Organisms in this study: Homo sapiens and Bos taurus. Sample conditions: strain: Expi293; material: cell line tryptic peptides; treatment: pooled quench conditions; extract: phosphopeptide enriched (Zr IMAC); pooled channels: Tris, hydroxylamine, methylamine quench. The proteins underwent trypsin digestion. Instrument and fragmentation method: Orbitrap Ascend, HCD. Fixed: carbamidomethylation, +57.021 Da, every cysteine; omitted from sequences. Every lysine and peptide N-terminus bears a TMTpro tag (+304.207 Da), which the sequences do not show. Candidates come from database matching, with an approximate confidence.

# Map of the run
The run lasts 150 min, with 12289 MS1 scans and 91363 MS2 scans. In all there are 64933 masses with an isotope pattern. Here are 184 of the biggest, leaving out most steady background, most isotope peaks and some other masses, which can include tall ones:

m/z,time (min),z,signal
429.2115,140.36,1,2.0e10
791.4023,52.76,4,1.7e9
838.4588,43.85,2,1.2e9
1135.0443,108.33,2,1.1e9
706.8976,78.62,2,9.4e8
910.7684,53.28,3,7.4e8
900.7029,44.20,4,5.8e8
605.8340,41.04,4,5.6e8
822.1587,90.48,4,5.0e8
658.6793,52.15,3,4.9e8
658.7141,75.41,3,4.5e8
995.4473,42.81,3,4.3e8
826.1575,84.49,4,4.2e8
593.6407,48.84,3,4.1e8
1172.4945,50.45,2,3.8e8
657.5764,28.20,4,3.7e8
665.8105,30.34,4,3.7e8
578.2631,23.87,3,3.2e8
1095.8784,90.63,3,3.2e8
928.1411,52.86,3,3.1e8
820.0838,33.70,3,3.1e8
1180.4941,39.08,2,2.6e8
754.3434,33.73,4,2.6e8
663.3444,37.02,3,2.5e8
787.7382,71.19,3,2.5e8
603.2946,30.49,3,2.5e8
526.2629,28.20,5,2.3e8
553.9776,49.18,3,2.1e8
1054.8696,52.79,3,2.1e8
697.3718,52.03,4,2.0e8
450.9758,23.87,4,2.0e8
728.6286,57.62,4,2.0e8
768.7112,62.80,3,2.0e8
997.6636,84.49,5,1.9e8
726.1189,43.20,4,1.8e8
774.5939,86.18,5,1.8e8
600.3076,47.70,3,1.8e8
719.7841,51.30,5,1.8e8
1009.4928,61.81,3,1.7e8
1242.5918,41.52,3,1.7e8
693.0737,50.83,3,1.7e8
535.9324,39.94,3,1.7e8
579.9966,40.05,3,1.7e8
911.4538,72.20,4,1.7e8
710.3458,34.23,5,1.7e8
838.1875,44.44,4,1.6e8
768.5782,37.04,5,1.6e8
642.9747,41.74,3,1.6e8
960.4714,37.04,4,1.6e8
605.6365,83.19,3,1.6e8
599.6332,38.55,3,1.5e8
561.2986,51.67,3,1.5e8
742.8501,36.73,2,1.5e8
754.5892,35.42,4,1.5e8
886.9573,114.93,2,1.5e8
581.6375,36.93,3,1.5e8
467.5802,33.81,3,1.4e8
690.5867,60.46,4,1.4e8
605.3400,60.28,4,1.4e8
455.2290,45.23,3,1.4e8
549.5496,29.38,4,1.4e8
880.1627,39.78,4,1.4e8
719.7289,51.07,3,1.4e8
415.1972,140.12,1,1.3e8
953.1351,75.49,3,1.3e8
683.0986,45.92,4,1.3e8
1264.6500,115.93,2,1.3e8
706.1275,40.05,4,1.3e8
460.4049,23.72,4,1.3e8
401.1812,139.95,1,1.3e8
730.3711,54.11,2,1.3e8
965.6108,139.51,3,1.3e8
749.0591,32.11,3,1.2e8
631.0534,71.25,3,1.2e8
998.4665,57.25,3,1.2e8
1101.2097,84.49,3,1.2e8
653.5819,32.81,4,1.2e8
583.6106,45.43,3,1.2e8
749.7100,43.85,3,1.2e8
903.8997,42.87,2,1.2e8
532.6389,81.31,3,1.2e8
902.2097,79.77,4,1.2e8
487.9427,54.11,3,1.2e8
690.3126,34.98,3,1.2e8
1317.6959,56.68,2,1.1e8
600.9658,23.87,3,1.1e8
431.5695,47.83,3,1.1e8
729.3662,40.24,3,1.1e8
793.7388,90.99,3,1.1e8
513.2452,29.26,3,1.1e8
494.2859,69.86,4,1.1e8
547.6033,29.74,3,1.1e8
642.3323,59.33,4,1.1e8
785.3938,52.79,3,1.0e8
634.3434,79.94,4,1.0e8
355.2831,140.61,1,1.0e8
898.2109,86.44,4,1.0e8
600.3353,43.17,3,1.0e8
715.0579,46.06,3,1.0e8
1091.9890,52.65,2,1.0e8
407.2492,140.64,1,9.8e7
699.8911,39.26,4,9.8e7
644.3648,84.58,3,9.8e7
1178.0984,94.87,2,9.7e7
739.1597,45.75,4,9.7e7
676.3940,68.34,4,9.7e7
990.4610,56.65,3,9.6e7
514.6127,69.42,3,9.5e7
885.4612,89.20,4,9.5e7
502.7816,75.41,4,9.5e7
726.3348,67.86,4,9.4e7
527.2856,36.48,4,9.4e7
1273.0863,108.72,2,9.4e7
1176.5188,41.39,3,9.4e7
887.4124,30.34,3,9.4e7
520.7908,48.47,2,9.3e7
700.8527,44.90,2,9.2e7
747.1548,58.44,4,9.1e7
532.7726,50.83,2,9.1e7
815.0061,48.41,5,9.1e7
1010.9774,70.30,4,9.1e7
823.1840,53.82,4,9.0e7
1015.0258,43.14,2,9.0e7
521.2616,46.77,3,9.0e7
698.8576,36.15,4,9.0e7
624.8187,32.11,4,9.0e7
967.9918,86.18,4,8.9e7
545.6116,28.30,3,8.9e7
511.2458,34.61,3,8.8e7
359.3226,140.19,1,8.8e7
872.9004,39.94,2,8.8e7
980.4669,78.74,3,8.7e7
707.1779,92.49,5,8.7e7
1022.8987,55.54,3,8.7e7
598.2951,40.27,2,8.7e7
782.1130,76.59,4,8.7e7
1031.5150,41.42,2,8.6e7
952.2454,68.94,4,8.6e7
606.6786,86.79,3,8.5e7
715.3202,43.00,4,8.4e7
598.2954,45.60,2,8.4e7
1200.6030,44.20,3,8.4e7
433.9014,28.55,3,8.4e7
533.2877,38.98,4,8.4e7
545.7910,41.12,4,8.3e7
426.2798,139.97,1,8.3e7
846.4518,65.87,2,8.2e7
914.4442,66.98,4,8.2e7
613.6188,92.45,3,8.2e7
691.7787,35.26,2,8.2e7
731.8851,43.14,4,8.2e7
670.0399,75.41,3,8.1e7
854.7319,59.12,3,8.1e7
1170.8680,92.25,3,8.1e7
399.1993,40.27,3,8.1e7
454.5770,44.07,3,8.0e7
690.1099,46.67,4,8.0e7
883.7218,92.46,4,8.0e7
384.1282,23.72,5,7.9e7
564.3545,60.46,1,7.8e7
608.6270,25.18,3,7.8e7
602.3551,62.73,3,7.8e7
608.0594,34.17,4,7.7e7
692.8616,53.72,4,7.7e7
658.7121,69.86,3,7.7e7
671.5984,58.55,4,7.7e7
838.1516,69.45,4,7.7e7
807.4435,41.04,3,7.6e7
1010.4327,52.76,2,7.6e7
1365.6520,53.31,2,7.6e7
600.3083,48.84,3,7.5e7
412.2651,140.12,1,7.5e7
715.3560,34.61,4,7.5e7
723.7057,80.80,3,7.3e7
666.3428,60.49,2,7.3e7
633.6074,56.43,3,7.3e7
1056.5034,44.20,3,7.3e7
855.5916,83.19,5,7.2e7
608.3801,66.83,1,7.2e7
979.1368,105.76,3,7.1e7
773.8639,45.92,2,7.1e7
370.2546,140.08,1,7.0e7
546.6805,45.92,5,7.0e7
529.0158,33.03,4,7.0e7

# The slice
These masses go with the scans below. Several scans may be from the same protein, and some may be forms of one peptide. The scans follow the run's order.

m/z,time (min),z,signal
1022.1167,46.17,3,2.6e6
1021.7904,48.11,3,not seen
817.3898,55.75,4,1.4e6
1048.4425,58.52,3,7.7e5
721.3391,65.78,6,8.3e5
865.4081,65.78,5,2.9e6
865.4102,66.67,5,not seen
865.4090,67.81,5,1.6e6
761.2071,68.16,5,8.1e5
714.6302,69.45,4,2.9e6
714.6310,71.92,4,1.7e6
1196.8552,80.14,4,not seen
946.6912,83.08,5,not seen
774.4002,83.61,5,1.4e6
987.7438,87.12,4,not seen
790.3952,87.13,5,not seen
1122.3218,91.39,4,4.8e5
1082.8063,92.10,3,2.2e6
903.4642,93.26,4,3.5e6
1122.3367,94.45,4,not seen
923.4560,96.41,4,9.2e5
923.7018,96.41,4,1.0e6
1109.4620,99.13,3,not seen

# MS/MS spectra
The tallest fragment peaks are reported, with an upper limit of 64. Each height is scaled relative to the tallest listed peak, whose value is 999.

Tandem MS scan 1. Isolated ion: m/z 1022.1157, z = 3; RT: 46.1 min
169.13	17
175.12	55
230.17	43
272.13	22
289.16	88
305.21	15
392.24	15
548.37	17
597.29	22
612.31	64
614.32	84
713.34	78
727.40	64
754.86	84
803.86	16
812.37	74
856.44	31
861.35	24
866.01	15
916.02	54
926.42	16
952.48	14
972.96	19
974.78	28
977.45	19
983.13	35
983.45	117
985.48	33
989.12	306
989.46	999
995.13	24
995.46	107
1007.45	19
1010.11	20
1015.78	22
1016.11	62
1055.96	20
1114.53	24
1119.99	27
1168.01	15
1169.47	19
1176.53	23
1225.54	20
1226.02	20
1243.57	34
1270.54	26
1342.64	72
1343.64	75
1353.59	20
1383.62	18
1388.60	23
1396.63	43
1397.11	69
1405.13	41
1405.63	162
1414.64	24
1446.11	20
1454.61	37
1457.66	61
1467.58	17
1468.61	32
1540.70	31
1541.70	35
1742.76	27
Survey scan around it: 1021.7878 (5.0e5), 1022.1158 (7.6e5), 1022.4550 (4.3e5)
Suggested sequence: SQTTTERDSDT[+79.9663]DVEEEELPVENR isolated at M+1, 95%
Protein: Mediator of DNA damage checkpoint protein 1 (MDC1, Q14676)
Ions assigned: y1 175.12 | y2-NH3 272.13 | y2 289.16 | intact tag 305.21 | b1 392.24 | y5-NH3 597.29 | b8++ 612.31 | y5 614.32 | b10++ 713.34 | y6 727.40 | b11-H3PO4++ 754.86 | b12-H3PO4++ 812.37 | y7 856.44 | b12++ 861.35 | b14-H3PO4++ 926.42 | b6 952.48 | y8 985.48 | p-H3PO4+++ 989.12 | p-H3PO4+++ isotope 989.46 | y17-H3PO4++ 1007.45 | p-H2O+++ 1015.78 | p-NH3+++ 1016.11 | y9 1114.53 | b17-H3PO4++ 1119.99 | b18-H3PO4++ 1176.53 | y10 1243.57 | y11 1342.64 | y11 isotope 1343.64 | y12 1457.66 | y13-H3PO4 1540.70 | y13-H3PO4 isotope 1541.70 | y15-H3PO4 1742.76

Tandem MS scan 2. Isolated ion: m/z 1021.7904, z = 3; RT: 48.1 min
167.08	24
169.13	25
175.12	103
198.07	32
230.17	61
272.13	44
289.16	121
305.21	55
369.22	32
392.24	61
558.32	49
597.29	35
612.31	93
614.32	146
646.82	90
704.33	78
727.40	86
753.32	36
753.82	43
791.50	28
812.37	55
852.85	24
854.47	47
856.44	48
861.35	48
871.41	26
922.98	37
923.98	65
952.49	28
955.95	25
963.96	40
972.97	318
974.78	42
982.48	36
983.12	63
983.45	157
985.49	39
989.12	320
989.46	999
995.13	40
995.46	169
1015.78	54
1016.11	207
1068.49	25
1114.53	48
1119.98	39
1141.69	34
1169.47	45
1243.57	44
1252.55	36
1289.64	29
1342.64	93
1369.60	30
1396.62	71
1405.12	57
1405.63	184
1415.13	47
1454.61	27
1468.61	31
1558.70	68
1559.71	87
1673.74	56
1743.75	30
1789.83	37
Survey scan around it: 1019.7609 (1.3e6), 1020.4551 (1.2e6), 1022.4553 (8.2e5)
Suggested sequence: SQTTTERDS[+79.9663]DTDVEEEELPVENR, 95%
Protein: Mediator of DNA damage checkpoint protein 1 (MDC1, Q14676)
Ions assigned: y1 175.12 | y2-NH3 272.13 | y2 289.16 | intact tag 305.21 | b1 392.24 | y5-NH3 597.29 | b8++ 612.31 | y5 614.32 | b9-H3PO4++ 646.82 | b10-H3PO4++ 704.33 | y6 727.40 | b10++ 753.32 | b10++ isotope 753.82 | b12-H3PO4++ 812.37 | y7 856.44 | b12++ 861.35 | b6 952.49 | y8 985.49 | p-H3PO4+++ 989.12 | p-H3PO4+++ isotope 989.46 | p-H2O+++ 1015.78 | p-NH3+++ 1016.11 | y9 1114.53 | b17-H3PO4++ 1119.98 | y10 1243.57 | y11 1342.64 | y13 1558.70 | y13 isotope 1559.71 | y14 1673.74

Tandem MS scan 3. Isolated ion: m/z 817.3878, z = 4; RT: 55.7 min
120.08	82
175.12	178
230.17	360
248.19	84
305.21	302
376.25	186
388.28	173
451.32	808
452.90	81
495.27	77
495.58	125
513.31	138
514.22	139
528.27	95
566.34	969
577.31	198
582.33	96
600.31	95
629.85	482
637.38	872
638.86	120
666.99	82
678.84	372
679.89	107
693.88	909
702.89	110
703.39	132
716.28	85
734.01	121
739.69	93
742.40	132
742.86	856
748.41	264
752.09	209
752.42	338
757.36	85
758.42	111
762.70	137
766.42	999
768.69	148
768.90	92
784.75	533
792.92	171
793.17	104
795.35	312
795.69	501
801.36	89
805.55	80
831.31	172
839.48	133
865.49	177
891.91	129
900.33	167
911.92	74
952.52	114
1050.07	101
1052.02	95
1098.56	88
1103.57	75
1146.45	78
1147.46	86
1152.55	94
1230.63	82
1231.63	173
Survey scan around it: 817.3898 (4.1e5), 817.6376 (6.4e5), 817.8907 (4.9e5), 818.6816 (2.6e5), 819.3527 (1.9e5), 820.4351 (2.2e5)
Suggested sequence: AHS[+79.9663]EKDQPPFGDSDDSVEADK, 99%
Protein: Mediator of DNA damage checkpoint protein 1 (MDC1, Q14676)
Ions assigned: immonium F 120.08 | intact tag 305.21 | b1 376.25 | y1 451.32 | b6+++ 452.90 | b7+++ 495.58 | b2 513.31 | int PPFGD 514.22 | y2 566.34 | b3-H3PO4 582.33 | b6-H3PO4++ 629.85 | y3 637.38 | b6++ 678.84 | b7-H3PO4++ 693.88 | b14+++ 734.01 | b8-H3PO4++ 742.40 | b7++ 742.86 | y4-H2O 748.41 | y4 766.42 | b16+++ 801.36 | y5 865.49 | y14++ 891.91 | y6 952.52 | b16-H3PO4++ 1152.55

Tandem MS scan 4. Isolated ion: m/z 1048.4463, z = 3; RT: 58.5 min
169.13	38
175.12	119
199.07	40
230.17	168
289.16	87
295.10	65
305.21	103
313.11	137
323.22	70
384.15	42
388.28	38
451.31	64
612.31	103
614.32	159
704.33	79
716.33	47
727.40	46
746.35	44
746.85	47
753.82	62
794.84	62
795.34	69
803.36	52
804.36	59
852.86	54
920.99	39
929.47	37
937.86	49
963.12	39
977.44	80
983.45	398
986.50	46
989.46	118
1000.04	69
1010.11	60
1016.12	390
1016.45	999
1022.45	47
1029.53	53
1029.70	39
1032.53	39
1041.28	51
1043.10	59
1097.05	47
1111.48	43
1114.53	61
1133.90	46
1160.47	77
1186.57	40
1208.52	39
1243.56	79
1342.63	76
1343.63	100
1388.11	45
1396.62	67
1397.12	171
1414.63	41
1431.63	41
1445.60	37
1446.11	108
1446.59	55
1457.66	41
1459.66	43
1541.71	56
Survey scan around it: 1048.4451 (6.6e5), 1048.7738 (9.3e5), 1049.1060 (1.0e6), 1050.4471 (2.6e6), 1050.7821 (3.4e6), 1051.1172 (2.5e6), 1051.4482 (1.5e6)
Suggested sequence: SQTTTERDS[+79.9663]DT[+79.9663]DVEEEELPVENR, 40%; else S[+79.9663]QTTTERDSDT[+79.9663]DVEEEELPVENR, 30%; else anything else, 30%
The peaks do not settle the modification site.
Protein: Mediator of DNA damage checkpoint protein 1 (MDC1, Q14676), if the peptide is right
Ions assigned (top candidate): y1 175.12 | y2 289.16 | intact tag 305.21 | b8++ 612.31 | y5 614.32 | b10-H3PO4++ 704.33 | y6 727.40 | b11-H3PO4++ 794.84 | b11-H3PO4++ isotope 795.34 | y9 1114.53 | y10 1243.56 | y11 1342.63 | y11 isotope 1343.63 | y12 1457.66

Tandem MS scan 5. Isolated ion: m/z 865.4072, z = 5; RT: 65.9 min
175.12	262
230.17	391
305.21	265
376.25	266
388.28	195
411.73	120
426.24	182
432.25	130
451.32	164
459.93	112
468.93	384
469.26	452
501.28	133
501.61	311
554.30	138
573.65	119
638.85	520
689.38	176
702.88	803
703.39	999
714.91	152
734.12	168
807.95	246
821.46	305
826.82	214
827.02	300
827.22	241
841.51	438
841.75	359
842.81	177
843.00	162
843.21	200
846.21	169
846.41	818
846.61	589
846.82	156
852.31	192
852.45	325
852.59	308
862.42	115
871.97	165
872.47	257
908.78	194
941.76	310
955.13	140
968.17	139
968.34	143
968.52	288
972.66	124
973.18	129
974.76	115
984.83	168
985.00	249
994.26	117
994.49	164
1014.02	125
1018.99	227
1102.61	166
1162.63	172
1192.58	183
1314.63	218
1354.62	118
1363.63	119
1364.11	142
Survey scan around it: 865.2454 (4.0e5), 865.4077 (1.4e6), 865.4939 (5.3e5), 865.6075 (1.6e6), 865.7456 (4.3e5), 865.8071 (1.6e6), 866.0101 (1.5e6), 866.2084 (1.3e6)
Suggested sequence: AHSEKDQPPFGDS[+79.9663]DDS[+79.9663]VEADKSSPGIHLER, 25%; else AHSEKDQPPFGDS[+79.9663]DDSVEADKSS[+79.9663]PGIHLER, 25%; else AHSEKDQPPFGDSDDS[+79.9663]VEADKSS[+79.9663]PGIHLER, 15%; else AHSEKDQPPFGDSDDSVEADKS[+79.9663]S[+79.9663]PGIHLER, 15%; else anything else, 20%
The peaks do not settle the modification site.
Protein: Mediator of DNA damage checkpoint protein 1 (MDC1, Q14676), if the peptide is right
Ions assigned (top candidate): y1 175.12 | intact tag 305.21 | b1 376.25 | b6+++ 426.24 | b7+++ 468.93 | b7+++ isotope 469.26 | b8+++ 501.28 | y4 554.30 | b6++ 638.85 | b7++ 702.88 | b7++ isotope 703.39 | y7 821.46 | y13++ 871.97 | y13++ isotope 872.47

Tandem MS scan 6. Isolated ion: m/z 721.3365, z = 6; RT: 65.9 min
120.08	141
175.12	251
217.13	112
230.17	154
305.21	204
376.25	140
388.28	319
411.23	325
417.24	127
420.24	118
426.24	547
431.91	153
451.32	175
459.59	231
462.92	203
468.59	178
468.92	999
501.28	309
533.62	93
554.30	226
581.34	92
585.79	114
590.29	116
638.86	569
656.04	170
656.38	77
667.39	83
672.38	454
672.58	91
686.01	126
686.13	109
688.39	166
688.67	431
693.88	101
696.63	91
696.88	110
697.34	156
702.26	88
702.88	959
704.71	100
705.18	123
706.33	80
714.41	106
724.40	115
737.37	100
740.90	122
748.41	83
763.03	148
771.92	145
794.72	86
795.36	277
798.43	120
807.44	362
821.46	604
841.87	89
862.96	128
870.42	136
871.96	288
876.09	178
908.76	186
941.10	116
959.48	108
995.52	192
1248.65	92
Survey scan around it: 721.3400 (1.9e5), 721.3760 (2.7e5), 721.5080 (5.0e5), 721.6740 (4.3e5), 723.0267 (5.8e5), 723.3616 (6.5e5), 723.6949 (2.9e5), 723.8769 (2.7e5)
Suggested sequence: AHSEKDQPPFGDS[+79.9663]DDS[+79.9663]VEADKSSPGIHLER, 95%
Protein: Mediator of DNA damage checkpoint protein 1 (MDC1, Q14676)
Ions assigned: immonium F 120.08 | y1 175.12 | intact tag 305.21 | b1 376.25 | y7++ 411.23 | y3 417.24 | b6+++ 426.24 | b7+++ 468.92 | b8+++ 501.28 | b9+++ 533.62 | y4 554.30 | b5++ 581.34 | b6++ 638.86 | y5 667.39 | b7-H2O++ 693.88 | b7++ 702.88 | y10++ 714.41 | y6 724.40 | int EADK 748.41 | y11++ 771.92 | y12-H2O++ 798.43 | y12++ 807.44 | y7 821.46 | y13-H2O++ 862.96 | y13++ 871.96 | y9 995.52

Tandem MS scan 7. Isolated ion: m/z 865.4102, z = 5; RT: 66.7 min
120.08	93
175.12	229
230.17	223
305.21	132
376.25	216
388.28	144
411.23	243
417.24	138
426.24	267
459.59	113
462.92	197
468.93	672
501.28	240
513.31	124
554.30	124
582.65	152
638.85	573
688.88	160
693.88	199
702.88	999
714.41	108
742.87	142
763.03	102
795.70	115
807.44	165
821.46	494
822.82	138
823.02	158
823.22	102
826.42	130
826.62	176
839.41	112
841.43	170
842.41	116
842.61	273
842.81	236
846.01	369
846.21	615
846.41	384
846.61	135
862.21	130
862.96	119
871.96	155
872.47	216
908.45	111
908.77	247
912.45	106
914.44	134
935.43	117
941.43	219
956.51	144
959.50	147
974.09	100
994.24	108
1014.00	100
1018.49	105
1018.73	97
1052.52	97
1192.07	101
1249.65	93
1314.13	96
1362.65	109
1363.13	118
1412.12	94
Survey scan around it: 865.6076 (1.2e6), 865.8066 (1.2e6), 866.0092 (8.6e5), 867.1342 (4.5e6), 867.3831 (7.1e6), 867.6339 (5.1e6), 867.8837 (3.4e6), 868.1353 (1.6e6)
Same neutral mass as scan 6, in a different charge state. Recurring here: that scan's y1, y3, y4, y7, y7++, y10++, y12++ and y13++.
Suggested sequence: AHSEKDQPPFGDS[+79.9663]DDS[+79.9663]VEADKSSPGIHLER, 75%; else AHSEKDQPPFGDS[+79.9663]DDSVEADKSS[+79.9663]PGIHLER, 5%; else AHSEKDQPPFGDSDDS[+79.9663]VEADKSS[+79.9663]PGIHLER, 5%; else anything else, 15%
The peaks do not settle the modification site.
Protein: Mediator of DNA damage checkpoint protein 1 (MDC1, Q14676)
Ions assigned (top candidate): immonium F 120.08 | y1 175.12 | intact tag 305.21 | b1 376.25 | y7++ 411.23 | y3 417.24 | b6+++ 426.24 | b7+++ 468.93 | b8+++ 501.28 | b2 513.31 | y4 554.30 | b10+++ 582.65 | b6++ 638.85 | b7-H2O++ 693.88 | b7++ 702.88 | y10++ 714.41 | y12++ 807.44 | y7 821.46 | y13-H2O++ 862.96 | y13++ 871.96 | y13++ isotope 872.47 | b12++ 959.50

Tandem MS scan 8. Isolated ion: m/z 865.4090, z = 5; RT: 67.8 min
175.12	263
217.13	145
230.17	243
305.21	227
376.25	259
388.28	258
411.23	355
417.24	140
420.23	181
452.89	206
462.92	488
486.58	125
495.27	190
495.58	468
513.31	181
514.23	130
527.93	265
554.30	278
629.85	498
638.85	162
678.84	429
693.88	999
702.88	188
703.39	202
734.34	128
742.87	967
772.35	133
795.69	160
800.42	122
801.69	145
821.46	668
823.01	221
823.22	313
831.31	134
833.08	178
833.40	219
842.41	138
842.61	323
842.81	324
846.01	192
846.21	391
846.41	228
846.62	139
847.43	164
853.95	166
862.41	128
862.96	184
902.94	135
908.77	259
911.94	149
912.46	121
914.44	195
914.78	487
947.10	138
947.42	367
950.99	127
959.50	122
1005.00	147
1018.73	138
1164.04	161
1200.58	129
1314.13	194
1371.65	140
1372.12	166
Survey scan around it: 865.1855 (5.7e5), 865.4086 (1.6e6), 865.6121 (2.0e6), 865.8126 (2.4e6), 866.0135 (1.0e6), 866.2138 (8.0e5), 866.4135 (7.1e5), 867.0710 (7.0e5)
Same neutral mass as scan 6, at another charge, but 2 min later. A modification may sit on another residue here, which would move the fragments between the two sites. Recurring here: that scan's b1, y1, y3, y4, y7 and y7++.
Suggested sequence: AHS[+79.9663]EKDQPPFGDSDDSVEADKSS[+79.9663]PGIHLER, 80%; else AHS[+79.9663]EKDQPPFGDSDDSVEADKS[+79.9663]SPGIHLER, 5%
The peaks do not settle the modification site.
Protein: Mediator of DNA damage checkpoint protein 1 (MDC1, Q14676)
Ions assigned (top candidate): y1 175.12 | intact tag 305.21 | b1 376.25 | y7++ 411.23 | y3 417.24 | b6+++ 452.89 | b7+++ 495.58 | b2 513.31 | int PPFGD 514.23 | b8+++ 527.93 | y4 554.30 | b6-H3PO4++ 629.85 | b6++ 678.84 | b7-H3PO4++ 693.88 | b7++ 742.87 | b15+++ 772.35 | y7 821.46 | y12++ 847.43 | y13-H3PO4++ 862.96 | y13-H2O++ 902.94 | y13++ 911.94 | y23+++ 947.10 | y15++ 1005.00 | y20-H3PO4++ 1200.58

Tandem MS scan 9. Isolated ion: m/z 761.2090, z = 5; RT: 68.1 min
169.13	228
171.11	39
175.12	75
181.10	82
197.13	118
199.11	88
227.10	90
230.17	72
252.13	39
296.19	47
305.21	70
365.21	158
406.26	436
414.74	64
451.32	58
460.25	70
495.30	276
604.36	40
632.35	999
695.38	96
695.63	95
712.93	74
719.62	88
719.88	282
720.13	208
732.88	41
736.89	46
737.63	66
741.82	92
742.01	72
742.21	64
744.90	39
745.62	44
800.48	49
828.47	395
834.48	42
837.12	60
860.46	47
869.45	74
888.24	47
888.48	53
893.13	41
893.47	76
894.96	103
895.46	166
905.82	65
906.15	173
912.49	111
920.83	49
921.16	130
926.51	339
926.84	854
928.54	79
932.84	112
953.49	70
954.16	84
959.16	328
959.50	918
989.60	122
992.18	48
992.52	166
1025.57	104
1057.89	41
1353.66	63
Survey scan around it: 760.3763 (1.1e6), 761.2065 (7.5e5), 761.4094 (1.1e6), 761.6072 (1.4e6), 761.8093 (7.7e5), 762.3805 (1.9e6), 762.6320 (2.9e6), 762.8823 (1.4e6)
Suggested sequence: TPEPVVPTAPELRPSTSTDRPVT[+79.9663]PKPTSR, 70%; else TPEPVVPTAPELRPS[+79.9663]TSTDRPVTPKPTSR, 5%; else TPEPVVPT[+79.9663]APELRPSTSTDRPVTPKPTSR, 5%; else TPEPVVPTAPELRPSTS[+79.9663]TDRPVTPKPTSR, 5%; else anything else, 15%
The peaks do not settle the modification site.
Protein: Mediator of DNA damage checkpoint protein 1 (MDC1, Q14676)
Ions assigned (top candidate): int PV-CO 169.13 | int PT-CO 171.11 | y1 175.12 | int PT-H2O 181.10 | int PV 197.13 | int PT 199.11 | int PE 227.10 | int PVV 296.19 | intact tag 305.21 | b1 406.26 | y4 460.25 | y6++ 495.30 | a3 604.36 | b3 632.35 | y10-H3PO4++ 712.93 | a5 800.48 | b5 828.47 | y20+++ 869.45 | y21+++ 893.13 | y21+++ isotope 893.47 | y23+++ 959.16 | y23+++ isotope 959.50 | y6 989.60 | y24+++ 992.18

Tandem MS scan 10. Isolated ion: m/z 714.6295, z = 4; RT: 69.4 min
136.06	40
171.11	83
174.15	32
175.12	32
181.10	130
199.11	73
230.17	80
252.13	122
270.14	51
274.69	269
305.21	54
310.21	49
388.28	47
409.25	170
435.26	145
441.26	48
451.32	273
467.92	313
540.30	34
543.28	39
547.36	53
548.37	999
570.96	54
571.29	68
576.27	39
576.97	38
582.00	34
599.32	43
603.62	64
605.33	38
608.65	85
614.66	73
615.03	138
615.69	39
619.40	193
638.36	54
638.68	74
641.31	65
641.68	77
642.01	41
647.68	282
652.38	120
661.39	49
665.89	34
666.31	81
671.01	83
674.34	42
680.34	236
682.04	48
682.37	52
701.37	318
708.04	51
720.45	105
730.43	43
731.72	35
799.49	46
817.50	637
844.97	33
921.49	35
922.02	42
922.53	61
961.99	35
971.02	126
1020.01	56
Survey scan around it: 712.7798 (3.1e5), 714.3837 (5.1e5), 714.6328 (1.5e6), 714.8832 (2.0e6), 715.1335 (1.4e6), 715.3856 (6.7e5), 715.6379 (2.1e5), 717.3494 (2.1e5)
Suggested sequence: NRSS[+79.9663]GKT[+79.9663]PETLVPTAPK, 30%; else NRS[+79.9663]SGKT[+79.9663]PETLVPTAPK, 30%; else NRSSGKT[+79.9663]PET[+79.9663]LVPTAPK, 15%; else NRS[+79.9663]S[+79.9663]GKTPETLVPTAPK, 10%; else anything else, 15%
The peaks do not settle the modification site.
Protein: Mediator of DNA damage checkpoint protein 1 (MDC1, Q14676), if the peptide is right
Ions assigned (top candidate): int PT-CO 171.11 | int PT-H2O 181.10 | int PT 199.11 | int PTA-H2O 252.13 | int PTA 270.14 | y2++ 274.69 | intact tag 305.21 | y3++ 310.21 | y5++ 409.25 | y1 451.32 | int PETLV 540.30 | y2 548.37 | y3 619.40 | b12+++ 680.34 | b7-H3PO4++ 701.37 | y4 720.45 | y5-H2O 799.49 | y5 817.50 | b11-H3PO4++ 921.49 | b12-H3PO4++ 971.02 | b12++ 1020.01

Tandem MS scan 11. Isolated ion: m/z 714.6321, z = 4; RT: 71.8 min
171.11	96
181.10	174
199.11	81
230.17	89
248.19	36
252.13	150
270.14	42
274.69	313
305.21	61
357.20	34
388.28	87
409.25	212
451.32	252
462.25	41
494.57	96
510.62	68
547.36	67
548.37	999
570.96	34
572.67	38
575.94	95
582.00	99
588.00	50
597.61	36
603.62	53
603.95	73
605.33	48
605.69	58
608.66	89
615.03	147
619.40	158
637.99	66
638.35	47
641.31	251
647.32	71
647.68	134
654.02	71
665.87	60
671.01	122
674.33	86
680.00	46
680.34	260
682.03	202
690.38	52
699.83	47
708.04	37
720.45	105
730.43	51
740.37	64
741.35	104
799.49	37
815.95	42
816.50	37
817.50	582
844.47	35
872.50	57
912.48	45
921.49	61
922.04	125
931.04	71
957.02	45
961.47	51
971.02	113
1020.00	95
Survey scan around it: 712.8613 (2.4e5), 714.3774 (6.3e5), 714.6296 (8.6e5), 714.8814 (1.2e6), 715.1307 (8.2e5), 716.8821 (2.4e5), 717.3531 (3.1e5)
Suggested sequence: NRS[+79.9663]S[+79.9663]GKTPETLVPTAPK, 45%; else NRS[+79.9663]SGKT[+79.9663]PETLVPTAPK, 20%; else NRSS[+79.9663]GKT[+79.9663]PETLVPTAPK, 15%; else NRSSGKT[+79.9663]PET[+79.9663]LVPTAPK, 10%
The peaks do not settle the modification site.
Protein: Mediator of DNA damage checkpoint protein 1 (MDC1, Q14676)
Ions assigned (top candidate): int TP-CO 171.11 | int TP-H2O 181.10 | int TP 199.11 | int PTA-H2O 252.13 | int PTA 270.14 | y2++ 274.69 | intact tag 305.21 | y5++ 409.25 | y1 451.32 | y2 548.37 | b9+++ 575.94 | y3 619.40 | b11+++ 647.32 | b12+++ 680.34 | b6++ 699.83 | y4 720.45 | b7-H2O++ 741.35 | y5-H2O 799.49 | y5 817.50 | b11-H3PO4++ 921.49 | b11-H2O++ 961.47 | b12-H3PO4++ 971.02 | b12++ 1020.00

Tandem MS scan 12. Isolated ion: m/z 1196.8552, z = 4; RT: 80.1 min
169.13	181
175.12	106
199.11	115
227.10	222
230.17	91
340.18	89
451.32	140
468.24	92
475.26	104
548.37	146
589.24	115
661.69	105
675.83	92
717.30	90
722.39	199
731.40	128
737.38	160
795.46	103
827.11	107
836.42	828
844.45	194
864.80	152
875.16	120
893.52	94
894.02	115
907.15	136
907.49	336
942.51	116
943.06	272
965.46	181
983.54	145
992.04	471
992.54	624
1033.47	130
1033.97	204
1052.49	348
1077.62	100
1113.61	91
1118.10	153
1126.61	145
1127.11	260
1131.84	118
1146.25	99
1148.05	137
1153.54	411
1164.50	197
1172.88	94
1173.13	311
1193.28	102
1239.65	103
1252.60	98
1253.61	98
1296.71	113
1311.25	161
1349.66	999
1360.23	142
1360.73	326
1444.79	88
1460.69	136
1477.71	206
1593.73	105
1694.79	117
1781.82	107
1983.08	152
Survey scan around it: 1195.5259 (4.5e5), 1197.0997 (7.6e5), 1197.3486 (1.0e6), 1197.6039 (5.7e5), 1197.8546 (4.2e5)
Suggested sequence: NRSSVKT[+79.9663]PEPVVPTAPELQPSTSTDQPVTSEPTYQATR, 35%; else NRSS[+79.9663]VKTPEPVVPTAPELQPSTSTDQPVTSEPTYQATR, 30%; else NRS[+79.9663]SVKTPEPVVPTAPELQPSTSTDQPVTSEPTYQATR, 20%
The peaks do not settle the modification site.
Protein: Mediator of DNA damage checkpoint protein 1 (MDC1, Q14676)
Ions assigned (top candidate): y1 175.12 | int PT 199.11 | int PE 227.10 | int PEL 340.18 | int PELQ 468.24 | y4 475.26 | int PSTSTD 589.24 | b12+++ 661.69 | b7-H2O++ 722.39 | b7++ 731.40 | b9-H3PO4++ 795.46 | y7 836.42 | b9++ 844.45 | b11-H3PO4++ 893.52 | b11-H3PO4++ isotope 894.02 | b19+++ 907.15 | b19+++ isotope 907.49 | b11++ 942.51 | b12-H3PO4++ 943.06 | y8 965.46 | b12++ 992.04 | b12++ isotope 992.54 | y19++ 1033.47 | y19++ isotope 1033.97 | y9 1052.49 | b15-H3PO4++ 1077.62 | b15-NH3++ 1118.10 | b15++ 1126.61 | b15++ isotope 1127.11 | y10 1153.54 | b17++ 1239.65 | y11 1252.60 | y11 isotope 1253.61 | y12 1349.66 | b19++ 1360.23 | b19++ isotope 1360.73 | y13-NH3 1460.69 | y13 1477.71 | b12 1983.08

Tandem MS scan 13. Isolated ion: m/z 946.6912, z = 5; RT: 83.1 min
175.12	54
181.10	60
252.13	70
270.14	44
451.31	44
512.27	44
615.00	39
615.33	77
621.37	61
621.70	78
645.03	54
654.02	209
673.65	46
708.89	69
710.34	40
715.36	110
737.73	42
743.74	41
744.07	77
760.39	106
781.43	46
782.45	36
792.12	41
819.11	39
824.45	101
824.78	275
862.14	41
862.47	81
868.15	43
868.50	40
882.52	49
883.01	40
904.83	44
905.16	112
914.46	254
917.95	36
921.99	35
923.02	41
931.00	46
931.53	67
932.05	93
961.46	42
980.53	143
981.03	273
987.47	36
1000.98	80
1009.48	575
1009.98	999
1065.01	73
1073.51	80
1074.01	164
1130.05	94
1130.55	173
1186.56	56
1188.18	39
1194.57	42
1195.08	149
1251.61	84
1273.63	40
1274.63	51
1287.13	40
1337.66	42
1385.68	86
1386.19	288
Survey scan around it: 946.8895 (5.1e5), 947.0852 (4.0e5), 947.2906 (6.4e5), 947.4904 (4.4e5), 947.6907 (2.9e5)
Suggested sequence: SRSSVKT[+79.9663]PETVVPTALELQPSTSTDRPVTSEPTSQATR, 30%; else S[+79.9663]RSSVKTPETVVPTALELQPSTSTDRPVTSEPTSQATR, 20%; else SRSS[+79.9663]VKTPETVVPTALELQPSTSTDRPVTSEPTSQATR, 20%; else SRS[+79.9663]SVKTPETVVPTALELQPSTSTDRPVTSEPTSQATR, 15%; else anything else, 15%
The peaks do not settle the modification site.
Protein: Mediator of DNA damage checkpoint protein 1 (MDC1, Q14676)
Ions assigned (top candidate): y1 175.12 | int PTA-H2O 252.13 | int PTA 270.14 | int PTALE 512.27 | b12+++ 654.02 | b7-H2O++ 708.89 | y13++ 715.36 | b15+++ 743.74 | b15+++ isotope 744.07 | y7 760.39 | b16+++ 781.43 | b17+++ 824.45 | b17+++ isotope 824.78 | b18+++ 862.14 | b18+++ isotope 862.47 | b19+++ 904.83 | b19+++ isotope 905.16 | b11-H2O++ 921.99 | b11++ 931.00 | b12++ 980.53 | b12++ isotope 981.03 | y19++ 1009.48 | y19++ isotope 1009.98 | y20-NH3++ 1065.01 | y20++ 1073.51 | y20++ isotope 1074.01 | y21++ 1130.05 | y21++ isotope 1130.55 | y22++ 1194.57 | y12 1273.63 | y12 isotope 1274.63 | y26++ 1385.68

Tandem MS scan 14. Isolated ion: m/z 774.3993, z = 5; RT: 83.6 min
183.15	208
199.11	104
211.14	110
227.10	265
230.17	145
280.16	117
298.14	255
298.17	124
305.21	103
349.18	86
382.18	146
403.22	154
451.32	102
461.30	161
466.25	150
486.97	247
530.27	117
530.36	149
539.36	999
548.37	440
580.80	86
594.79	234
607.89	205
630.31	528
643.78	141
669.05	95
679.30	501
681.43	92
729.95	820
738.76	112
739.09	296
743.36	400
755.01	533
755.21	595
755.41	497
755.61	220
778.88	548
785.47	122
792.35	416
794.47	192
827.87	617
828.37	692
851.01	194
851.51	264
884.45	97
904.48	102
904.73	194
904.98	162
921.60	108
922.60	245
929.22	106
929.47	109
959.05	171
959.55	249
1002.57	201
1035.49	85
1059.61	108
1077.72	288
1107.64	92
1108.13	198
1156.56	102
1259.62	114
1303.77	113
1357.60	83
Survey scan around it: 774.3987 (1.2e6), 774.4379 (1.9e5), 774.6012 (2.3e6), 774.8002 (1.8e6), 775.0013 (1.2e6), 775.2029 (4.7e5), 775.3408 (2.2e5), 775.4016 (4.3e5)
Suggested sequence: TRQDGS[+79.9663]QEAPEAPLSSELEPFHPKPK, 98%
Protein: Mediator of DNA damage checkpoint protein 1 (MDC1, Q14676)
Ions assigned: int PL-CO 183.15 | int PE-CO 199.11 | int PL 211.14 | int PE 227.10 | int PLS-H2O 280.16 | int EAP 298.14 | int PLS 298.17 | intact tag 305.21 | int PFH 382.18 | b4++ 403.22 | y1 451.32 | b6-H3PO4++ 466.25 | y7+++ 486.97 | b7-H3PO4++ 530.27 | y2-H2O 530.36 | y4++ 539.36 | y2 548.37 | b8-H3PO4++ 594.79 | y5++ 607.89 | b9-H3PO4++ 630.31 | b8++ 643.78 | b9++ 679.30 | y6++ 681.43 | y7++ 729.95 | y14+++ 738.76 | b11-H3PO4++ 743.36 | b12-H3PO4++ 778.88 | y8-H2O++ 785.47 | b11++ 792.35 | y8++ 794.47 | b12++ 827.87 | b12++ isotope 828.37 | y9++ 851.01 | y9++ isotope 851.51 | y11++ 959.05 | y11++ isotope 959.55 | y12++ 1002.57 | b17-H3PO4++ 1035.49 | y4 1077.72 | y14++ 1107.64 | y14++ isotope 1108.13 | b19-H3PO4++ 1156.56 | b9-H3PO4 1259.62 | b9 1357.60

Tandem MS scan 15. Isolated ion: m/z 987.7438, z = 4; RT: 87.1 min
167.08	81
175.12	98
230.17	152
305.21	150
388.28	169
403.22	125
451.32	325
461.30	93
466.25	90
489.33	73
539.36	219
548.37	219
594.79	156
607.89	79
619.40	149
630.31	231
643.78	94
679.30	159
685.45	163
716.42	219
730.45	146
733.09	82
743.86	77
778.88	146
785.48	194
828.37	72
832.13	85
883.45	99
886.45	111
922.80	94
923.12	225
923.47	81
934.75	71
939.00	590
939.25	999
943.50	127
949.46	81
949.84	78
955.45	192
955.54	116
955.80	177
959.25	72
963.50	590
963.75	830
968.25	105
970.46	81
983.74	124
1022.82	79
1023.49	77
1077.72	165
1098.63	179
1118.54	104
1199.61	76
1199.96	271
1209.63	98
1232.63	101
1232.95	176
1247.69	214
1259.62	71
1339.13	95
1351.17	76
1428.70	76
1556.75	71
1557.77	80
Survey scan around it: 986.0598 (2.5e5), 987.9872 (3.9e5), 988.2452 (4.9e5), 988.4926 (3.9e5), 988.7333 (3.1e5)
Suggested sequence: TRQDGS[+79.9663]QEAPEAPLS[+79.9663]SELEPFHPKPK, 45%; else TRQDGS[+79.9663]QEAPEAPLSS[+79.9663]ELEPFHPKPK, 45%
The peaks do not settle the modification site.
Protein: Mediator of DNA damage checkpoint protein 1 (MDC1, Q14676)
Ions assigned (top candidate): intact tag 305.21 | b4++ 403.22 | y1 451.32 | b6-H3PO4++ 466.25 | y4++ 539.36 | y2 548.37 | b8-H3PO4++ 594.79 | y5++ 607.89 | b9-H3PO4++ 630.31 | b8++ 643.78 | b9++ 679.30 | b12-H3PO4++ 778.88 | y4 1077.72 | y14-H3PO4++ 1098.63 | b9-H3PO4 1259.62 | b12-H3PO4 1556.75 | b12-H3PO4 isotope 1557.77

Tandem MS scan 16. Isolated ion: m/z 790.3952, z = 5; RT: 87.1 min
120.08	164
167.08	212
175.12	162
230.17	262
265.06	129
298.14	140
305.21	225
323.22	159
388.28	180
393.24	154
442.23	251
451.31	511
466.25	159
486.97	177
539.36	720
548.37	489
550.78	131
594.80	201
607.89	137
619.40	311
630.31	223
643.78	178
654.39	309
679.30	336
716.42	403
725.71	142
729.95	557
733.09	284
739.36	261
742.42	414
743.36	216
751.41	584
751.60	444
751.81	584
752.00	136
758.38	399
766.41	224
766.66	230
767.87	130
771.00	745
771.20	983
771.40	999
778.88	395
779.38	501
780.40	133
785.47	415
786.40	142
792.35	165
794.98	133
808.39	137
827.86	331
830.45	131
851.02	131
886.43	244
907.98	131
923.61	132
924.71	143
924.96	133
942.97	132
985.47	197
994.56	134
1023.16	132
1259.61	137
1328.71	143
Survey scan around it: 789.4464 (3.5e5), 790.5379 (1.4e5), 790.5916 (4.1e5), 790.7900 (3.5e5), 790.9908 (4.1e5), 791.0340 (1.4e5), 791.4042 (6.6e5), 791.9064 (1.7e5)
Suggested sequence: TRQDGS[+79.9663]QEAPEAPLS[+79.9663]SELEPFHPKPK, 50%; else TRQDGS[+79.9663]QEAPEAPLSS[+79.9663]ELEPFHPKPK, 35%; else anything else, 15%
The peaks do not settle the modification site.
Protein: Mediator of DNA damage checkpoint protein 1 (MDC1, Q14676)
Ions assigned (top candidate): immonium F 120.08 | int EAP 298.14 | intact tag 305.21 | y1 451.31 | b6-H3PO4++ 466.25 | y7+++ 486.97 | y4++ 539.36 | y2 548.37 | b8-H3PO4++ 594.80 | y5++ 607.89 | b9-H3PO4++ 630.31 | b8++ 643.78 | b9++ 679.30 | y7++ 729.95 | b11-H3PO4++ 743.36 | b12-H3PO4++ 778.88 | b12-H3PO4++ isotope 779.38 | y8-H2O++ 785.47 | b11++ 792.35 | b12++ 827.86 | y9++ 851.02 | b9-H3PO4 1259.61

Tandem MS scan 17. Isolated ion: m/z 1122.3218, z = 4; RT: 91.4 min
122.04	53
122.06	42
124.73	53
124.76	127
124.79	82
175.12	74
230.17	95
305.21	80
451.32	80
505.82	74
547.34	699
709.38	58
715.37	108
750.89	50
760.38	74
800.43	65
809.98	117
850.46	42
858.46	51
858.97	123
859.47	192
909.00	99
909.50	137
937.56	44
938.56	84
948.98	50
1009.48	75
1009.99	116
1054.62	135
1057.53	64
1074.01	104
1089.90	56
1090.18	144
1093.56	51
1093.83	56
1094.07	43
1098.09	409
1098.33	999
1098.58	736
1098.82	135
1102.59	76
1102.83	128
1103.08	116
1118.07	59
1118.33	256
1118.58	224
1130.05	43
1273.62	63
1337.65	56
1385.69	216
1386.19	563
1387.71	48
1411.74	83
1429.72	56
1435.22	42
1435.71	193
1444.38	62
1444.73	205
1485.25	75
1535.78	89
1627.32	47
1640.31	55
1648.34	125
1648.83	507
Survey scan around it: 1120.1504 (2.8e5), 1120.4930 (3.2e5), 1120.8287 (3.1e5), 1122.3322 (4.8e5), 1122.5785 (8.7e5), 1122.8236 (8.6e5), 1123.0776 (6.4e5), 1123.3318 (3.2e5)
Suggested sequence: SSVKT[+79.9663]PETVVPTALELQPSTSTDRPVTSEPTSQATR, 80%; else anything else, 20%
Protein: Mediator of DNA damage checkpoint protein 1 (MDC1, Q14676), if the peptide is right
Ions assigned: y1 175.12 | intact tag 305.21 | b4++ 505.82 | b5-H3PO4++ 547.34 | b7++ 709.38 | y13++ 715.37 | b8-H2O++ 750.89 | y7 760.38 | b9-H2O++ 800.43 | b10-H3PO4++ 809.98 | b10-NH3++ 850.46 | b10++ 858.97 | b10++ isotope 859.47 | y19++ 1009.48 | y19++ isotope 1009.99 | p-NH3++++ 1118.07 | p-NH3++++ isotope 1118.33 | p-NH3++++ 2nd isotope 1118.58 | y21++ 1130.05 | y12 1273.62 | y26++ 1385.69 | y26++ isotope 1386.19 | y13 1429.72 | y27++ 1435.22 | y31++ 1648.34

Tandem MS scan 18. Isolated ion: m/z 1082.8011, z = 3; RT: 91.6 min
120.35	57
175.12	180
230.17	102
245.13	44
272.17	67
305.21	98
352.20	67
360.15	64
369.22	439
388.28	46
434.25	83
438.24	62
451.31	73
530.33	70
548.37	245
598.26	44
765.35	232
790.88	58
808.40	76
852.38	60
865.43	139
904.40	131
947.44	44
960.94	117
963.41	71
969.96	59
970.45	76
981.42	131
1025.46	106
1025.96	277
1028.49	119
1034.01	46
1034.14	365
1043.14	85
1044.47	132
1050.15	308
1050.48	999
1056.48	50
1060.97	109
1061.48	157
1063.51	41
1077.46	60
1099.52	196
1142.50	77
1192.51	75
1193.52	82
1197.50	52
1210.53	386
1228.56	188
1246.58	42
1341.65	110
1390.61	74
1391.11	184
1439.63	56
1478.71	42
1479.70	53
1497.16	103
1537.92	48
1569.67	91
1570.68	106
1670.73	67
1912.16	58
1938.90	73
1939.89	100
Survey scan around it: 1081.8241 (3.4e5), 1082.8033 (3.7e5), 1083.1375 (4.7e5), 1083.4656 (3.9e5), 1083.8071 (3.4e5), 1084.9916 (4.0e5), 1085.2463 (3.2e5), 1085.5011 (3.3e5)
Suggested sequence: ESEDSETQPFDTHLEAYGPCLS[+79.9663]PPR, 99%
Protein: Mediator of DNA damage checkpoint protein 1 (MDC1, Q14676)
Ions assigned: y1 175.12 | int PF 245.13 | y2 272.17 | intact tag 305.21 | y3-NH3 352.20 | int PFD 360.15 | y3 369.22 | b1 434.25 | y4-H3PO4 438.24 | int PFDTH 598.26 | b4 765.35 | y7-H3PO4 808.40 | b5 852.38 | y8-H3PO4 865.43 | b13++ 904.40 | b14++ 960.94 | y8 963.41 | y17-H3PO4++ 969.96 | y17-H3PO4++ isotope 970.45 | b6 981.42 | b15++ 1025.46 | y9-H3PO4 1028.49 | p-H3PO4+++ 1050.15 | p-H3PO4+++ isotope 1050.48 | b16++ 1060.97 | b16++ isotope 1061.48 | y10-H3PO4 1099.52 | b17++ 1142.50 | b8-H2O 1192.51 | b8-H2O isotope 1193.52 | y10 1197.50 | b8 1210.53 | y11-H3PO4 1228.56 | y12-H3PO4 1341.65 | b22-H3PO4++ 1390.61 | b22-H3PO4++ isotope 1391.11 | y12 1439.63 | y13-H3PO4 1478.71 | b11 1569.67 | b11 isotope 1570.68 | b12 1670.73 | y17-H3PO4 1938.90 | y17-H3PO4 isotope 1939.89

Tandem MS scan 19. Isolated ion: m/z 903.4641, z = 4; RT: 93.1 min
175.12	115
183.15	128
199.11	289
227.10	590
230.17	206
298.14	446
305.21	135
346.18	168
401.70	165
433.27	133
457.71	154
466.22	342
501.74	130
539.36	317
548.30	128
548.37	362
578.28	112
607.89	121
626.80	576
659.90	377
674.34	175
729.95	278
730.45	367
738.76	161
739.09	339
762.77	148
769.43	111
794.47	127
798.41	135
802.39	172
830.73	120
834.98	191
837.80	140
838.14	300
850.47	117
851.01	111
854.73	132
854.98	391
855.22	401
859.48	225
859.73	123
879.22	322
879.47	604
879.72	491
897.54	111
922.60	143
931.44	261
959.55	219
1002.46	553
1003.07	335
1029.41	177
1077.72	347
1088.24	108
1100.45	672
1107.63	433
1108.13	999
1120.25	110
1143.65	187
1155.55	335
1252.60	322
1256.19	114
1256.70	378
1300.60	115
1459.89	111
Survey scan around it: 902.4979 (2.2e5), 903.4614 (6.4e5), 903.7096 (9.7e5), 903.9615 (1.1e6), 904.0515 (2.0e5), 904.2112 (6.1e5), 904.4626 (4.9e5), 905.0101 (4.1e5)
Relative to scan 14, this peptide measures about 257.13 Da lighter. The peaks in common include that scan's y4, y4++, y5++, y7++, y8++, y9++, y14++ and y14+++. Shifted by that mass: that scan's b9 to 1100.45 (b7 here).
Suggested sequence: QDGS[+79.9663]QEAPEAPLSSELEPFHPKPK, 99%
Protein: Mediator of DNA damage checkpoint protein 1 (MDC1, Q14676)
Ions assigned: int EAP 298.14 | intact tag 305.21 | b1 433.27 | y4++ 539.36 | b2 548.30 | y2 548.37 | y5++ 607.89 | b4-H3PO4 674.34 | y7++ 729.95 | y7++ isotope 730.45 | y14+++ 738.76 | y14+++ isotope 739.09 | y8++ 794.47 | b5-H3PO4 802.39 | y17+++ 837.80 | y17+++ isotope 838.14 | y9++ 851.01 | b6-H3PO4 931.44 | b7-H3PO4 1002.46 | b6 1029.41 | y4 1077.72 | b7 1100.45 | y14++ 1107.63 | y14++ isotope 1108.13 | y17++ 1256.19

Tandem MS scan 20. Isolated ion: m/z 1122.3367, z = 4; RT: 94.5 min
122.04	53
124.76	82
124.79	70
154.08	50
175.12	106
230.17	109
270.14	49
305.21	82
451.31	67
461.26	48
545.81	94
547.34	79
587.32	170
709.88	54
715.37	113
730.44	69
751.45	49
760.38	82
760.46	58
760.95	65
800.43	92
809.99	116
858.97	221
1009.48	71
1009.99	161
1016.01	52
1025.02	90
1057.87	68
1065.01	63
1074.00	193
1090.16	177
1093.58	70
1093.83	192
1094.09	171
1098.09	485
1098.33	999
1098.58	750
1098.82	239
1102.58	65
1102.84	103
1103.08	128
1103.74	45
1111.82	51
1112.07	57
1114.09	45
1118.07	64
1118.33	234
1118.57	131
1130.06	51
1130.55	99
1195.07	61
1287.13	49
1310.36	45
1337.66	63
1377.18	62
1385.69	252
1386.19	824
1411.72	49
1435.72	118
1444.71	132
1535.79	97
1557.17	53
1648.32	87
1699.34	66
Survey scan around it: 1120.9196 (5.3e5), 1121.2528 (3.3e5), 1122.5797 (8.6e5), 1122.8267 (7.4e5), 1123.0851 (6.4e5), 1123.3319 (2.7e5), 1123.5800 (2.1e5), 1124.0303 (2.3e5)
Suggested sequence: S[+79.9663]SVKTPETVVPTALELQPSTSTDRPVTSEPTSQATR, 45%; else SS[+79.9663]VKTPETVVPTALELQPSTSTDRPVTSEPTSQATR, 35%; else SSVKT[+79.9663]PETVVPTALELQPSTSTDRPVTSEPTSQATR, 5%
The peaks do not settle the modification site.
Protein: Mediator of DNA damage checkpoint protein 1 (MDC1, Q14676)
Ions assigned (top candidate): y1 175.12 | int PTA 270.14 | intact tag 305.21 | b2-H3PO4 461.26 | b4++ 545.81 | b5-H3PO4++ 547.34 | b5-H2O++ 587.32 | y13++ 715.37 | y7 760.38 | b9-H2O++ 800.43 | b10-H3PO4++ 809.99 | b10++ 858.97 | y19++ 1009.48 | y19++ isotope 1009.99 | y20-NH3++ 1065.01 | p-NH3++++ 1118.07 | p-NH3++++ isotope 1118.33 | p-NH3++++ 2nd isotope 1118.57 | y21++ 1130.06 | y21++ isotope 1130.55 | y26-NH3++ 1377.18 | y26++ 1385.69 | y13-H2O 1411.72 | y31++ 1648.32

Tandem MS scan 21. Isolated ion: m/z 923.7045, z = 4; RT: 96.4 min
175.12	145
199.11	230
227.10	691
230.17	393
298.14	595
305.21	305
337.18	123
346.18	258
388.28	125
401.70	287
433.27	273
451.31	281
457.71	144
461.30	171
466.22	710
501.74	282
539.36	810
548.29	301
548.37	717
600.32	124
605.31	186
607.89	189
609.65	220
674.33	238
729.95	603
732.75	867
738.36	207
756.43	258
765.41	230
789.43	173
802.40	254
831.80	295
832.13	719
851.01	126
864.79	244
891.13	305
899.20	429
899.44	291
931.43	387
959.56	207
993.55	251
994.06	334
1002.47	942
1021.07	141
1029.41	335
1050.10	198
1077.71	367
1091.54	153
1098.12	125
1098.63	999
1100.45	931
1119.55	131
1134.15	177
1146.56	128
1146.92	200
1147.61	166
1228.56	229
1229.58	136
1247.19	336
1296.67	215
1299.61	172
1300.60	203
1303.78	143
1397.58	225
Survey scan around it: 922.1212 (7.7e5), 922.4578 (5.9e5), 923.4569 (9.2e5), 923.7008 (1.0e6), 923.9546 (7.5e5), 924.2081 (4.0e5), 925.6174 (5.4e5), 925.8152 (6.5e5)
Suggested sequence: QDGS[+79.9663]QEAPEAPLS[+79.9663]SELEPFHPKPK isolated at M+1, 50%; else QDGS[+79.9663]QEAPEAPLSS[+79.9663]ELEPFHPKPK isolated at M+1, 50%
The peaks do not settle the modification site.
Protein: Mediator of DNA damage checkpoint protein 1 (MDC1, Q14676)
Ions assigned (top candidate): int PE-CO 199.11 | int PE 227.10 | int EAP 298.14 | intact tag 305.21 | b1 433.27 | y1 451.31 | y4++ 539.36 | b2 548.29 | y2 548.37 | b3 605.31 | y5++ 607.89 | b4-H3PO4 674.33 | y7++ 729.95 | y14+++ 765.41 | b5-H3PO4 802.40 | y9++ 851.01 | b6-H3PO4 931.43 | y12-H3PO4++ 993.55 | b7-H3PO4 1002.47 | b6 1029.41 | y13-H3PO4++ 1050.10 | y4 1077.71 | y14-H3PO4++ 1098.63 | b7 1100.45 | y15-H3PO4++ 1134.15 | y14++ 1147.61 | b9-H3PO4 1228.56 | y17-H3PO4++ 1247.19 | b10-H3PO4 1299.61 | b10 1397.58

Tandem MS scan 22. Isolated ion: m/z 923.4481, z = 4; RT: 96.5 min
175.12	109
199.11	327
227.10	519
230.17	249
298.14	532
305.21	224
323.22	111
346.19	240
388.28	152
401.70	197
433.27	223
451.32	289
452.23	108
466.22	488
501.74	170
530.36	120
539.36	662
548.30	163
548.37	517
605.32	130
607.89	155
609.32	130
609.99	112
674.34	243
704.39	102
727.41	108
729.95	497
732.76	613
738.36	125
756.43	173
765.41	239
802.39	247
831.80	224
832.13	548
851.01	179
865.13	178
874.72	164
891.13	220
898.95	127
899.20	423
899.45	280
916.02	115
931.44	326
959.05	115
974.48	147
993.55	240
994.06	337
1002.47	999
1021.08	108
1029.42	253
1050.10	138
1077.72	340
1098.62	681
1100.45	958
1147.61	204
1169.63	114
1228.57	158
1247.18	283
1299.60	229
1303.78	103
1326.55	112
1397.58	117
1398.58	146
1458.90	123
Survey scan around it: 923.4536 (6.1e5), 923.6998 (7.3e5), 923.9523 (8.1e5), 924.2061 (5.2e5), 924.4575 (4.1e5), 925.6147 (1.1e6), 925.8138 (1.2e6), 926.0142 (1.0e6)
Compared with scan 19, the neutral mass is about 79.94 Da heavier. The peaks in common include scan 19's b6, b7, y2, y4, y4++, y5++, y7++ and y9++. Shifted by that mass, divided by the ion's charge: that scan's y14++ to 1147.61, y14+++ to 765.41.
Suggested sequence: QDGS[+79.9663]QEAPEAPLS[+79.9663]SELEPFHPKPK, 80%; else QDGS[+79.9663]QEAPEAPLSS[+79.9663]ELEPFHPKPK, 15%
The peaks do not settle the modification site.
Protein: Mediator of DNA damage checkpoint protein 1 (MDC1, Q14676)
Ions assigned (top candidate): int PE-CO 199.11 | int PE 227.10 | int EAP 298.14 | intact tag 305.21 | b1 433.27 | y1 451.32 | y2-H2O 530.36 | y4++ 539.36 | b2 548.30 | y2 548.37 | b3 605.32 | y5++ 607.89 | b4-H3PO4 674.34 | y7++ 729.95 | y14+++ 765.41 | b5-H3PO4 802.39 | y9++ 851.01 | b6-H3PO4 931.44 | y11++ 959.05 | y12-H3PO4++ 993.55 | b7-H3PO4 1002.47 | b6 1029.42 | y13-H3PO4++ 1050.10 | y4 1077.72 | y14-H3PO4++ 1098.62 | b7 1100.45 | y14++ 1147.61 | b9-H3PO4 1228.57 | y17-H3PO4++ 1247.18 | b10-H3PO4 1299.60 | b9 1326.55 | b10 1397.58 | b10 isotope 1398.58 | y7 1458.90

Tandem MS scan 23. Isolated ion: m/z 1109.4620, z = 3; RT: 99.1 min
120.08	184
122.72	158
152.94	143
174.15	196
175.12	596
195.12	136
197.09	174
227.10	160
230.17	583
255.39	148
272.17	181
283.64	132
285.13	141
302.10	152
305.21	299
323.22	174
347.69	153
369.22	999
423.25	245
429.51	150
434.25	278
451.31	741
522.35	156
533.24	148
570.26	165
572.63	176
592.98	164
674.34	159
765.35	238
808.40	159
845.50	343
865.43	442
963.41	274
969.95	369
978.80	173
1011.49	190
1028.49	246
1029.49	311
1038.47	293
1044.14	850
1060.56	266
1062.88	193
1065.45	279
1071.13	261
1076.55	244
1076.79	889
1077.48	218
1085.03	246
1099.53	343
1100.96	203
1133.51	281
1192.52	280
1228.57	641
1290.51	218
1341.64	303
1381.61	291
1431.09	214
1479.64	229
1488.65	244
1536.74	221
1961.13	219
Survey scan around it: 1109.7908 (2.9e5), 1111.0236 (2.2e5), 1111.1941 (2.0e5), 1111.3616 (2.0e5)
Against scan 18, the neutral mass is about 79.98 Da heavier. Shared peaks include that scan's b1, b4, y1, y2, y3 and y8. Shifted by that mass, divided by the ion's charge: that scan's b8 to 1290.51, b15++ to 1065.45, b16++ to 1100.96.
Suggested sequence: ESEDS[+79.9663]ETQPFDTHLEAYGPCLS[+79.9663]PPR, 90%; else ESEDSET[+79.9663]QPFDTHLEAYGPCLS[+79.9663]PPR, 5%
The peaks do not settle the modification site.
Protein: Mediator of DNA damage checkpoint protein 1 (MDC1, Q14676)
Ions assigned (top candidate): immonium F 120.08 | y1 175.12 | y2 272.17 | intact tag 305.21 | y3 369.22 | b1 434.25 | b4 765.35 | y7-H3PO4 808.40 | y8-H3PO4 865.43 | y8 963.41 | y17-H3PO4++ 969.95 | y9-H3PO4 1028.49 | y9-H3PO4 isotope 1029.49 | b15++ 1065.45 | p-H3PO4+++ 1076.79 | y10-H3PO4 1099.53 | b16++ 1100.96 | y19++ 1133.51 | b8-H3PO4 1192.52 | y11-H3PO4 1228.57 | b8 1290.51 | y12-H3PO4 1341.64

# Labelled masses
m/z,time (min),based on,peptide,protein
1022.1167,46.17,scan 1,SQTTTERDSDT[+79.9663]DVEEEELPVENR isolated at M+1,MDC1
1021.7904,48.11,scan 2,SQTTTERDS[+79.9663]DTDVEEEELPVENR,MDC1
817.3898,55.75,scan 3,AHS[+79.9663]EKDQPPFGDSDDSVEADK,MDC1
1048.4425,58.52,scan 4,SQTTTERDS[+79.9663]DT[+79.9663]DVEEEELPVENR (only a guess),"MDC1, if the peptide is right"
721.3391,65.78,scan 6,AHSEKDQPPFGDS[+79.9663]DDS[+79.9663]VEADKSSPGIHLER,MDC1
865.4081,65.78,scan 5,AHSEKDQPPFGDS[+79.9663]DDS[+79.9663]VEADKSSPGIHLER (only a guess),"MDC1, if the peptide is right"
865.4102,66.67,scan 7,AHSEKDQPPFGDS[+79.9663]DDS[+79.9663]VEADKSSPGIHLER (site uncertain),MDC1
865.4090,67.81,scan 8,AHS[+79.9663]EKDQPPFGDSDDSVEADKSS[+79.9663]PGIHLER (site uncertain),MDC1
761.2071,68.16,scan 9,TPEPVVPTAPELRPSTSTDRPVT[+79.9663]PKPTSR (site uncertain),MDC1
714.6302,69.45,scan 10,NRSS[+79.9663]GKT[+79.9663]PETLVPTAPK (only a guess),"MDC1, if the peptide is right"
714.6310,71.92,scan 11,NRS[+79.9663]S[+79.9663]GKTPETLVPTAPK (site uncertain),MDC1
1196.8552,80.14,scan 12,NRSSVKT[+79.9663]PEPVVPTAPELQPSTSTDQPVTSEPTYQATR (site uncertain),MDC1
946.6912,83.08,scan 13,SRSSVKT[+79.9663]PETVVPTALELQPSTSTDRPVTSEPTSQATR (site uncertain),MDC1
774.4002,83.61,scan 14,TRQDGS[+79.9663]QEAPEAPLSSELEPFHPKPK,MDC1
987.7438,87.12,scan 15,TRQDGS[+79.9663]QEAPEAPLS[+79.9663]SELEPFHPKPK (site uncertain),MDC1
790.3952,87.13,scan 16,TRQDGS[+79.9663]QEAPEAPLS[+79.9663]SELEPFHPKPK (site uncertain),MDC1
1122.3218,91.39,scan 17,SSVKT[+79.9663]PETVVPTALELQPSTSTDRPVTSEPTSQATR (uncertain),"MDC1, if the peptide is right"
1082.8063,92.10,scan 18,ESEDSETQPFDTHLEAYGPCLS[+79.9663]PPR,MDC1
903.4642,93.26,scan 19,QDGS[+79.9663]QEAPEAPLSSELEPFHPKPK,MDC1
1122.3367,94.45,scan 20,S[+79.9663]SVKTPETVVPTALELQPSTSTDRPVTSEPTSQATR (site uncertain),MDC1
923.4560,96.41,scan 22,QDGS[+79.9663]QEAPEAPLS[+79.9663]SELEPFHPKPK (site uncertain),MDC1
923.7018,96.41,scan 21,QDGS[+79.9663]QEAPEAPLS[+79.9663]SELEPFHPKPK isolated at M+1 (site uncertain),MDC1
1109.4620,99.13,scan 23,ESEDS[+79.9663]ETQPFDTHLEAYGPCLS[+79.9663]PPR (site uncertain),MDC1

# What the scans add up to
- Scans 1, 2, 3, 6, 7, 8, 9, 11, 12, 13, 14, 15, 16, 18, 19, 20, 21, 22 and 23: 11 peptides of Mediator of DNA damage checkpoint protein 1 (MDC1, Q14676). These scans cover residues 445-467, 483-512, 759-783, 1081-1106, 1192-1229, 1233-1270, 1280-1308 and 1397-1413 of its 2089 residues. Scans 4, 5, 10 and 17 may belong here too.